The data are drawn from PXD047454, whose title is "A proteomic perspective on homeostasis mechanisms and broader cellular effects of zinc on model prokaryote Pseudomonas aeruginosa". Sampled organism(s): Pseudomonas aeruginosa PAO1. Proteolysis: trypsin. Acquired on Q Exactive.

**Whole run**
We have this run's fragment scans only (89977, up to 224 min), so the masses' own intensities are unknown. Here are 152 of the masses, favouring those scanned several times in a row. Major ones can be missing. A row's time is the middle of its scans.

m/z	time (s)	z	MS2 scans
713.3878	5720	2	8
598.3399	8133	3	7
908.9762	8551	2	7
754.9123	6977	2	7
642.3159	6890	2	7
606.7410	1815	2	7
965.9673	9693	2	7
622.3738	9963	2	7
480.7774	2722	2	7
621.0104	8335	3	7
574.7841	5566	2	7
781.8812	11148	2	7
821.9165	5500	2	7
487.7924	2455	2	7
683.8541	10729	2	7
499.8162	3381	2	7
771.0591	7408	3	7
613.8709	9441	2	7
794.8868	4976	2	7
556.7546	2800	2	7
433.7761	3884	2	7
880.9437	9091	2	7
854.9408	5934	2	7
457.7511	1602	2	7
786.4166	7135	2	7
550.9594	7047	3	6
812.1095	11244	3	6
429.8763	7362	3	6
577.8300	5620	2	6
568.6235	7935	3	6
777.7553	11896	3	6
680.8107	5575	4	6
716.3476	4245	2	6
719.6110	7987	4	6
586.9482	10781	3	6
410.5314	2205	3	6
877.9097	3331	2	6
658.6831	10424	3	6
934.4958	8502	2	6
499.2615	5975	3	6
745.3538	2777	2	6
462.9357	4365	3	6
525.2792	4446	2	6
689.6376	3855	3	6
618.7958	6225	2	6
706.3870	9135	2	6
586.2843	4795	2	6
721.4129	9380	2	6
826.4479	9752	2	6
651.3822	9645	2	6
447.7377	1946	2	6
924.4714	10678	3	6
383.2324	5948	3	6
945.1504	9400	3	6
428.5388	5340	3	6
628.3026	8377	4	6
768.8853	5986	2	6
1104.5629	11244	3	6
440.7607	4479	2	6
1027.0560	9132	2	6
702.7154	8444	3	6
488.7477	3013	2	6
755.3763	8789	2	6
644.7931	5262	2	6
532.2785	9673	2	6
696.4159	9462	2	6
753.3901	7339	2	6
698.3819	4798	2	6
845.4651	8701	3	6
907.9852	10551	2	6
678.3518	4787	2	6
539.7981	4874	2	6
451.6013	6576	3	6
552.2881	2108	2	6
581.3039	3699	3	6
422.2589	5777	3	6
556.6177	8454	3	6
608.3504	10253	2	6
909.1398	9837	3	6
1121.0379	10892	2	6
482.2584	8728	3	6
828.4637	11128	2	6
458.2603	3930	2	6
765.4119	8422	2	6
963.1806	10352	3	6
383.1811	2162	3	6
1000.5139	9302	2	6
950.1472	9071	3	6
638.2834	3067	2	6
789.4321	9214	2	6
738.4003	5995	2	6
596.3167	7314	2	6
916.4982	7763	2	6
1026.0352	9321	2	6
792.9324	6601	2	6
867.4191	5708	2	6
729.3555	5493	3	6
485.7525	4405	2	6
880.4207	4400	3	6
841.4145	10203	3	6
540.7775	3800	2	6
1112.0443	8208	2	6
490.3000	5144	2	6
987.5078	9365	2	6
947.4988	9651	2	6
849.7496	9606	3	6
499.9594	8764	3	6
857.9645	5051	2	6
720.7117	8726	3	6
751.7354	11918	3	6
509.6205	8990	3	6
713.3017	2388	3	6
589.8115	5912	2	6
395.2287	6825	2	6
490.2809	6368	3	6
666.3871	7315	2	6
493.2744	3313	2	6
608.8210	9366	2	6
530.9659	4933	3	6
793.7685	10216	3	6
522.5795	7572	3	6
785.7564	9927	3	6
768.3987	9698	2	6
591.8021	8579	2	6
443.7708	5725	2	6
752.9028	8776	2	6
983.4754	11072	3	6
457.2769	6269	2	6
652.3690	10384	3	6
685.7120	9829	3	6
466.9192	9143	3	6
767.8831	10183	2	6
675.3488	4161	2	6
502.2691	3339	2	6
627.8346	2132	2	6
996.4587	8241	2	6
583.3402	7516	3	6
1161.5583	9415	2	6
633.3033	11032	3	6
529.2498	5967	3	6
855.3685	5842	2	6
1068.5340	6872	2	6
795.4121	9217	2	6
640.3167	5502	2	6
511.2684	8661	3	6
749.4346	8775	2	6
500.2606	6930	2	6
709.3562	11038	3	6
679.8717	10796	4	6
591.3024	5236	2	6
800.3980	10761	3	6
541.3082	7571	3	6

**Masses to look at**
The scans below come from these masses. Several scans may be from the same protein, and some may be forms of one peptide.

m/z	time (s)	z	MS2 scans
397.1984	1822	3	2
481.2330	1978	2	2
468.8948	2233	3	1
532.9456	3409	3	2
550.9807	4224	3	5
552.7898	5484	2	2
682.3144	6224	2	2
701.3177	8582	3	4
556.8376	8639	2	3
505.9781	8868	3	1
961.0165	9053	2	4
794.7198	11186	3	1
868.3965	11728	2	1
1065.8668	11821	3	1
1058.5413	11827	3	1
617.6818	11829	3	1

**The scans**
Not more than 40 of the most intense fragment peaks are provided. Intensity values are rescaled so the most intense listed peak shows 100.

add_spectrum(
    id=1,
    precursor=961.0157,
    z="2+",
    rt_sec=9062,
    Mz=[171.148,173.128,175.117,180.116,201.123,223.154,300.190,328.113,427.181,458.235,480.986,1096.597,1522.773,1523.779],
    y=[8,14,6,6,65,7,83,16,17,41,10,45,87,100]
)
Putative peptide: TVVVPDDVPIVSLEPGER (probable, 90%)
Ions assigned: [(175.117, "y1"), (458.235, "y4"), (1096.597, "y10"), (1522.773, "y14"), (201.123, "b2"), (300.190, "b3"), (173.128, "a2"), (328.113, "int. PDD"), (427.181, "int. VPDD"), (1523.779, "y14 M+1")]

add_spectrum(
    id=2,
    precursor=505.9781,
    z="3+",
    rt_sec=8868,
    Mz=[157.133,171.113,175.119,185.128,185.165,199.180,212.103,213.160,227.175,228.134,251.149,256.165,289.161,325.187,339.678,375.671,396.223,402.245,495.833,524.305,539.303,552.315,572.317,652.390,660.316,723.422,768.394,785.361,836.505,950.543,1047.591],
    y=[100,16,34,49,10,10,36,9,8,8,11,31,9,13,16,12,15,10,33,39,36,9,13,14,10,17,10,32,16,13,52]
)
Putative peptide: AIAVIPNLAIHLNR isolated at M+1 (confident, 99%)
Ions assigned: [(175.119, "y1"), (289.161, "y2"), (402.245, "y3"), (539.303, "y4"), (652.390, "y5"), (723.422, "y6"), (836.505, "y7"), (950.543, "y8"), (1047.591, "y9"), (524.305, "y9++"), (185.128, "b2"), (256.165, "b3"), (157.133, "a2"), (171.113, "int. AV"), (185.165, "int. VI-CO"), (212.103, "int. PN"), (213.160, "int. VI"), (228.134, "int. NL"), (251.149, "int. IH"), (325.187, "int. IPN"), (396.223, "int. PNLA")]

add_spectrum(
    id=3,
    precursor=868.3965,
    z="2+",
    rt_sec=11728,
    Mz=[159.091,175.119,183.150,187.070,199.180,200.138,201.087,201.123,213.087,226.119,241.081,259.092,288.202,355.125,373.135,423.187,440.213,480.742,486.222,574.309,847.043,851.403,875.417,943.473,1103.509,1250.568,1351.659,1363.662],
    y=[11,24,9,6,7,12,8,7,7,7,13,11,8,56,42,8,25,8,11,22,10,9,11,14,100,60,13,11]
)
Putative peptide: EENIFPMWDWVGGR (confident, 99%)
Ions assigned: [(175.119, "y1"), (574.309, "y5"), (875.417, "y7"), (1103.509, "y9"), (1250.568, "y10"), (1363.662, "y11"), (259.092, "b2"), (373.135, "b3"), (486.222, "b4"), (241.081, "b2-H2O"), (355.125, "b3-H2O"), (159.091, "imm. W")]

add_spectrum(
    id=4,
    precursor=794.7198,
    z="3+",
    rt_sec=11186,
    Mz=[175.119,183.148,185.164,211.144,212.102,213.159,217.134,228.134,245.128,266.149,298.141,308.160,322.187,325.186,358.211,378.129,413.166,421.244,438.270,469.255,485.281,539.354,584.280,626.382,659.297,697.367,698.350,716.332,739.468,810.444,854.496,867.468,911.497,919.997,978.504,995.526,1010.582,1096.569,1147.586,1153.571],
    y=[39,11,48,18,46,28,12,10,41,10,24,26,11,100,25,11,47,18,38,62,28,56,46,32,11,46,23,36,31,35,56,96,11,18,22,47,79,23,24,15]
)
Putative peptide: LVGSEETPAEDASTQGLIDFFR (confident, 99%)
Ions assigned: [(175.119, "y1"), (322.187, "y2"), (469.255, "y3"), (584.280, "y4"), (697.367, "y5"), (810.444, "y6"), (867.468, "y7"), (995.526, "y8"), (1096.569, "y9"), (213.159, "b2"), (716.332, "b7"), (978.504, "y8-NH3"), (185.164, "a2"), (298.141, "int. PAE"), (413.166, "int. PAED")]

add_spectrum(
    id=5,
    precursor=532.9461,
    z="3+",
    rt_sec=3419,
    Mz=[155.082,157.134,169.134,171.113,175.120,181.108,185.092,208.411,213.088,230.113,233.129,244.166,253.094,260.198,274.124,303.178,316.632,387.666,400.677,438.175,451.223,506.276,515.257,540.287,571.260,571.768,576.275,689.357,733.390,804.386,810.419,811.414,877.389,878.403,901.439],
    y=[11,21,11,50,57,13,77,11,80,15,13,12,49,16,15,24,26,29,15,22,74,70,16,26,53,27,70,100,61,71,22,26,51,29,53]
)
Putative peptide: HDANHGPALNGGPVIK (probable, 85%); or something unlisted (unlikely, 15%)
Ions assigned: [(260.198, "y2"), (253.094, "b2"), (438.175, "b4"), (316.632, "b6++"), (400.677, "b8++"), (571.260, "b12++")]
Probably co-isolated: YPDLGSEQR, charge 2, m/z 532.75; its peaks: y1 175.120, y2 303.178, y5 576.275, y6 689.357, y7 804.386, y8 901.439

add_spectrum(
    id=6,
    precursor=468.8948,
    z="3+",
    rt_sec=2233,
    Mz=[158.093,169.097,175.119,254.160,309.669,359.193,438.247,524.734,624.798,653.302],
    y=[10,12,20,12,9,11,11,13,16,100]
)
Putative peptide: VGSLDEADRESAR (probable, 90%)
Ions assigned: [(175.119, "y1"), (309.669, "y5++"), (524.734, "y9++"), (624.798, "y11++"), (653.302, "y12++"), (158.093, "y1-NH3")]

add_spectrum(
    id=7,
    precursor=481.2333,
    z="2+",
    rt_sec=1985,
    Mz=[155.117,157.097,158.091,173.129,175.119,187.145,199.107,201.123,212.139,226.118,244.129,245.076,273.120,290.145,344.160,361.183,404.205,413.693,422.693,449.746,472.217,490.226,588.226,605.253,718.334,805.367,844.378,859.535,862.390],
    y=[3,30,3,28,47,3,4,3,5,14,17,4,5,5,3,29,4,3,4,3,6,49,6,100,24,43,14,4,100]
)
Putative peptide: VGSLDEADR (confident, 99%)
Ions assigned: [(175.119, "y1"), (290.145, "y2"), (361.183, "y3"), (490.226, "y4"), (605.253, "y5"), (718.334, "y6"), (805.367, "y7"), (862.390, "y8"), (157.097, "b2"), (244.129, "b3"), (158.091, "y1-NH3"), (273.120, "y2-NH3"), (344.160, "y3-NH3"), (472.217, "y4-H2O"), (588.226, "y5-NH3"), (844.378, "y8-H2O"), (422.693, "y8-H2O++"), (226.118, "b3-H2O"), (173.129, "int. SL-CO"), (201.123, "int. SL"), (245.076, "int. DE")]

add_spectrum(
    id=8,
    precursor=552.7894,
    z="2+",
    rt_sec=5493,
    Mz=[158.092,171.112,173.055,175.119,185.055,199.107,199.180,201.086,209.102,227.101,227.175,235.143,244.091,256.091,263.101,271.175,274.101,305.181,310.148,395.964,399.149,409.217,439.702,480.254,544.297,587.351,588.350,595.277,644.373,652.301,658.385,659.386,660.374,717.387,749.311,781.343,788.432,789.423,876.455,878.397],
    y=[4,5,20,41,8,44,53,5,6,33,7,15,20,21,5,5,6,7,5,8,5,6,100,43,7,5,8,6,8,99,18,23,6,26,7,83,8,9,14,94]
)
Putative peptide: LLPEGDAFSR (confident, 99%)
Ions assigned: [(175.119, "y1"), (409.217, "y3"), (480.254, "y4"), (595.277, "y5"), (652.301, "y6"), (781.343, "y7"), (878.397, "y8"), (439.702, "y8++"), (227.175, "b2"), (158.092, "y1-NH3"), (199.180, "a2"), (173.055, "int. GD"), (199.107, "int. PE-CO"), (227.101, "int. PE"), (244.091, "int. GDA"), (399.149, "int. PEGD")]

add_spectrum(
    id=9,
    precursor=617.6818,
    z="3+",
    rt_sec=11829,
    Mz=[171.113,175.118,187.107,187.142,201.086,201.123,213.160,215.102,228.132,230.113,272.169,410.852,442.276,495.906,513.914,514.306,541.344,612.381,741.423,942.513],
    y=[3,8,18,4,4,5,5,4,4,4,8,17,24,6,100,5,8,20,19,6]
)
Putative peptide: DVTQAAVLAGLAEAVGLPR (probable, 90%)
Ions assigned: [(175.118, "y1"), (272.169, "y2"), (442.276, "y4"), (541.344, "y5"), (612.381, "y6"), (741.423, "y7"), (215.102, "b2"), (187.107, "a2"), (228.132, "int. AVG")]

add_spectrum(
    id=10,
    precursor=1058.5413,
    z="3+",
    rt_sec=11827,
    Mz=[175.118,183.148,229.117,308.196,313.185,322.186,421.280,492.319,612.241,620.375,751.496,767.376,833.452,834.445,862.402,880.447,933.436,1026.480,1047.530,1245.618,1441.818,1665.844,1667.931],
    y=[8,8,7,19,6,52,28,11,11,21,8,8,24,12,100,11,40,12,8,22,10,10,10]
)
Putative peptide: AANEGWPINAQNELPPIIAQLAPGEAADFR (possible, 60%); or something unlisted (possible, 40%)
Ions assigned: [(175.118, "y1"), (322.186, "y2"), (862.402, "y8"), (933.436, "y9"), (1245.618, "y12"), (833.452, "y16++"), (612.241, "b6-NH3"), (308.196, "int. LPP"), (313.185, "int. IAQ"), (421.280, "int. LPPI"), (492.319, "int. PPIIA"), (620.375, "int. PPIIAQ")]

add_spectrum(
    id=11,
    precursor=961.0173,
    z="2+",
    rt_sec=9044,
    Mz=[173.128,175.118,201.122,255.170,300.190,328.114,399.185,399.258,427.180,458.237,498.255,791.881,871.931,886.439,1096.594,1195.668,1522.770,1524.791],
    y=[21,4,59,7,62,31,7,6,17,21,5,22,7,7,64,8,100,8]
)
Same precursor as scan 1 and at about the same time. The peaks in common include that scan's b2, b3, y1, y4, y10 and y14.
Putative peptide: TVVVPDDVPIVSLEPGER (probable, 90%)
Ions assigned: [(175.118, "y1"), (458.237, "y4"), (1096.594, "y10"), (1195.668, "y11"), (1522.770, "y14"), (201.122, "b2"), (300.190, "b3"), (399.258, "b4"), (173.128, "a2"), (328.114, "int. PDD"), (427.180, "int. VPDD")]

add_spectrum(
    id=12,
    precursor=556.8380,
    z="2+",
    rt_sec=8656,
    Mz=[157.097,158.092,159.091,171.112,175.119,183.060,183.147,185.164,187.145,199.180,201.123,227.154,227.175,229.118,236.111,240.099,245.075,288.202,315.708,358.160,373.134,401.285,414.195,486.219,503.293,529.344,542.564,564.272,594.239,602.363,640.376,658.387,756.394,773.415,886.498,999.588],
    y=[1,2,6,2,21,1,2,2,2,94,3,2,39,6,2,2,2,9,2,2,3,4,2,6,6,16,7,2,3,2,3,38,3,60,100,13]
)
Putative peptide: LLLDEQLLR (confident, 99%)
Ions assigned: [(175.119, "y1"), (288.202, "y2"), (401.285, "y3"), (529.344, "y4"), (658.387, "y5"), (773.415, "y6"), (886.498, "y7"), (999.588, "y8"), (227.175, "b2"), (158.092, "y1-NH3"), (640.376, "y5-H2O"), (756.394, "y6-NH3"), (199.180, "a2"), (201.123, "int. LD-CO"), (229.118, "int. LD"), (245.075, "int. DE"), (358.160, "int. LDE"), (373.134, "int. DEQ"), (486.219, "int. LDEQ")]

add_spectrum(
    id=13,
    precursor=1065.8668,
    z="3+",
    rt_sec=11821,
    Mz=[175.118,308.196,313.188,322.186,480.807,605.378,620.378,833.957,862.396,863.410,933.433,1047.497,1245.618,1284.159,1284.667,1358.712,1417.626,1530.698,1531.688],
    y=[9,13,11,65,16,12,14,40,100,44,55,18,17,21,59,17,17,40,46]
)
Putative peptide: AANEGWPINAQNELPPIIAQLAPGEAADFR, carrying a sodium ion in place of a proton (+21.982 Da) at an undetermined site (possible, 40%); or something unlisted (possible, 60%)
Ions assigned: [(175.118, "y1"), (322.186, "y2"), (862.396, "y8"), (933.433, "y9"), (1245.618, "y12"), (1358.712, "y13"), (1284.159, "y24++"), (1417.626, "b13"), (1530.698, "b14"), (308.196, "int. LPP"), (313.188, "int. IAQ"), (620.378, "int. PPIIAQ"), (1284.667, "y24++ M+1")]

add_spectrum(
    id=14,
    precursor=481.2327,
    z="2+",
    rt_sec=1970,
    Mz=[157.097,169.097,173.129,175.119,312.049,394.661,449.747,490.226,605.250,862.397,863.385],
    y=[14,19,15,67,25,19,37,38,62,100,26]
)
Same precursor as scan 7 and at about the same time. Shared peaks include scan 7's b2, y1, y4, y5 and y8.
Putative peptide: VGSLDEADR (confident, 99%)
Ions assigned: [(175.119, "y1"), (490.226, "y4"), (605.250, "y5"), (862.397, "y8"), (157.097, "b2")]

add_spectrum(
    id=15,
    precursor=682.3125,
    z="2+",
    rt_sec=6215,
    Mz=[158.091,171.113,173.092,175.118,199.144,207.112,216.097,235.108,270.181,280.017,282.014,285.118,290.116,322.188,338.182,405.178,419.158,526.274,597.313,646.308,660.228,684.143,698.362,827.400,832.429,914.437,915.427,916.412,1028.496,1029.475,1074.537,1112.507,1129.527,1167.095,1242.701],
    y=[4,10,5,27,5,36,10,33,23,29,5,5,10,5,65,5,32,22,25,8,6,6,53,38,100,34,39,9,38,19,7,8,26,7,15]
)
Putative peptide: YATNSETAGFFR (probable, 90%)
Ions assigned: [(175.118, "y1"), (322.188, "y2"), (526.274, "y4"), (597.313, "y5"), (698.362, "y6"), (827.400, "y7"), (914.437, "y8"), (1129.527, "y10"), (235.108, "b2"), (158.091, "y1-NH3"), (1112.507, "y10-NH3"), (207.112, "a2"), (173.092, "int. AT"), (216.097, "int. TN")]

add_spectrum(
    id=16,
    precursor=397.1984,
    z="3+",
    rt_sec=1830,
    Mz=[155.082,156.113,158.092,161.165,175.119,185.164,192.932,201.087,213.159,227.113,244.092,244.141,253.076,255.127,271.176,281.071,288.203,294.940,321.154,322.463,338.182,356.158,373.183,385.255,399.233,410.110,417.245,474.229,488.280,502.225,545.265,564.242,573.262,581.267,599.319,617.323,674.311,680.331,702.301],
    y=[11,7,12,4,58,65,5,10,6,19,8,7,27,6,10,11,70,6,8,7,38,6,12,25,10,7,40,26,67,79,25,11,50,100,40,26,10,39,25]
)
Putative peptide: SREEAEAELR (confident, 99%)
Ions assigned: [(175.119, "y1"), (288.203, "y2"), (417.245, "y3"), (488.280, "y4"), (617.323, "y5"), (244.141, "b2"), (373.183, "b3"), (502.225, "b4"), (573.262, "b5"), (702.301, "b6"), (158.092, "y1-NH3"), (271.176, "y2-NH3"), (399.233, "y3-H2O"), (599.319, "y5-H2O"), (227.113, "b2-NH3"), (356.158, "b3-NH3"), (474.229, "a4"), (545.265, "a5"), (674.311, "a6"), (201.087, "int. EA")]

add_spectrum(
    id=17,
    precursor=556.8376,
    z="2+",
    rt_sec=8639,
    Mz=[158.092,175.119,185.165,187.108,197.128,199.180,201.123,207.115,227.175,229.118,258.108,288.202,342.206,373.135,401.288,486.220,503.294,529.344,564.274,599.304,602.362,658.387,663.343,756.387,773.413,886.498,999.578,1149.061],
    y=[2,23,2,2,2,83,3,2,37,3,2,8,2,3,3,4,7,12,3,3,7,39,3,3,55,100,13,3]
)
The same precursor as scan 12 and at about the same time. The peaks in common include that scan's y1, y2, y3, y4, y5, y6, y7 and y8.
Putative peptide: LLLDEQLLR (confident, 99%)
Ions assigned: [(175.119, "y1"), (288.202, "y2"), (401.288, "y3"), (529.344, "y4"), (658.387, "y5"), (773.413, "y6"), (886.498, "y7"), (999.578, "y8"), (227.175, "b2"), (158.092, "y1-NH3"), (756.387, "y6-NH3"), (199.180, "a2"), (201.123, "int. LD-CO"), (229.118, "int. LD"), (258.108, "int. EQ"), (373.135, "int. DEQ"), (486.220, "int. LDEQ")]

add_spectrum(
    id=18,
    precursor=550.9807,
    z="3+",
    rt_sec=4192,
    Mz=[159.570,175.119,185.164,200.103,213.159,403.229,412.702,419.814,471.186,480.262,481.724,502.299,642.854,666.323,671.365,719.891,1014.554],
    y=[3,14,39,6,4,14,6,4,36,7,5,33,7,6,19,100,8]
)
Putative peptide: VIPGNRPSNTLVVER (confident, 99%)
Ions assigned: [(175.119, "y1"), (403.229, "y3"), (502.299, "y4"), (1014.554, "y9"), (642.854, "y11++"), (671.365, "y12++"), (719.891, "y13++"), (480.262, "y13+++"), (213.159, "b2"), (185.164, "a2")]

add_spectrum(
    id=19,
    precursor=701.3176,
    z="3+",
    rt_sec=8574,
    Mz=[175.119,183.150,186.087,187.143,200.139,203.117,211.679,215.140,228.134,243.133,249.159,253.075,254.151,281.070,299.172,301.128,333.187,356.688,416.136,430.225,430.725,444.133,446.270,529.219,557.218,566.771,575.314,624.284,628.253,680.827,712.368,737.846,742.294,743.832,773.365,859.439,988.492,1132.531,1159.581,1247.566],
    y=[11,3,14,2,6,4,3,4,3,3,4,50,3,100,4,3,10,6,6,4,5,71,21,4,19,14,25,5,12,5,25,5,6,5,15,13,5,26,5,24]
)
Putative peptide: C(pyrocam)HYLANIDGSEFHELASR (likely, 75%); or something unlisted (unlikely, 25%)
Ions assigned: [(175.119, "y1"), (333.187, "y3"), (446.270, "y4"), (575.314, "y5"), (712.368, "y6"), (356.688, "y6++"), (859.439, "y7"), (430.225, "y7++"), (1132.531, "y10"), (566.771, "y10++"), (1247.566, "y11"), (624.284, "y11++"), (680.827, "y12++"), (737.846, "y13++"), (773.365, "y14++"), (281.070, "b2"), (444.133, "b3"), (557.218, "b4"), (628.253, "b5"), (742.294, "b6"), (253.075, "a2"), (416.136, "a3"), (529.219, "a4"), (186.087, "int. AN"), (200.139, "int. NI-CO"), (215.140, "int. EL-CO"), (228.134, "int. NI"), (243.133, "int. EL"), (299.172, "int. LAN"), (301.128, "int. HY"), (430.725, "y7++ M+1")]

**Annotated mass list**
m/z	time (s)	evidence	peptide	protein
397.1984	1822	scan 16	SREEAEAELR	pgi
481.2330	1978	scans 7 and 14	VGSLDEADR	DUF469 domain-containing protein (Q9I2Q3)
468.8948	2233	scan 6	VGSLDEADRESAR	DUF469 domain-containing protein (Q9I2Q3)
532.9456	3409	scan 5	HDANHGPALNGGPVIK	apeB
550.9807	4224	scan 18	VIPGNRPSNTLVVER	pgi
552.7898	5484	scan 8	LLPEGDAFSR	apeB
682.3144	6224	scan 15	YATNSETAGFFR	apeB
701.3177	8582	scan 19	C(pyrocam)HYLANIDGSEFHELASR (uncertain)	pgi, if the peptide is right
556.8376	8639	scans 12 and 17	LLLDEQLLR	apeB
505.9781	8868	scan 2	AIAVIPNLAIHLNR isolated at M+1	apeB
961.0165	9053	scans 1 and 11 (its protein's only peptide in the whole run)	TVVVPDDVPIVSLEPGER	Uncharacterized protein (Q9HUS9) (rests on one peptide)
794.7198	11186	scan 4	LVGSEETPAEDASTQGLIDFFR	pgi
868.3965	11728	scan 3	EENIFPMWDWVGGR	pgi
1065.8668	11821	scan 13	AANEGWPINAQNELPPIIAQLAPGEAADFR and a sodium ion in place of a proton (+21.982 Da), position not fixed by the fragments (only a guess)	apeB, if the peptide is right
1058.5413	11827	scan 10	AANEGWPINAQNELPPIIAQLAPGEAADFR (uncertain)	apeB, if the peptide is right
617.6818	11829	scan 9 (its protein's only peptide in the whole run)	DVTQAAVLAGLAEAVGLPR	DSBA-like thioredoxin domain-containing protein (Q9I582) (rests on one peptide)

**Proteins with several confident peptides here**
- Scans 2, 5, 8, 12, 15 and 17: 5 peptides of Probable M18 family aminopeptidase 2 (apeB, Q9HYZ3). These scans cover residues 146-159, 190-198, 287-296, 320-335 and 342-353 of its 429 residues. Scans 10 and 13 may belong here too.
- Scans 3, 4, 16 and 18: 4 peptides of Glucose-6-phosphate isomerase (pgi, Q9HV67). These scans cover residues 261-274, 440-449, 466-480 and 528-549 of its 554 residues. Scan 19 may belong here too.
- Scans 6, 7 and 14: 2 peptides of DUF469 domain-containing protein (PA1842, Q9I2Q3). These scans cover residues 82-94 of its 120 residues.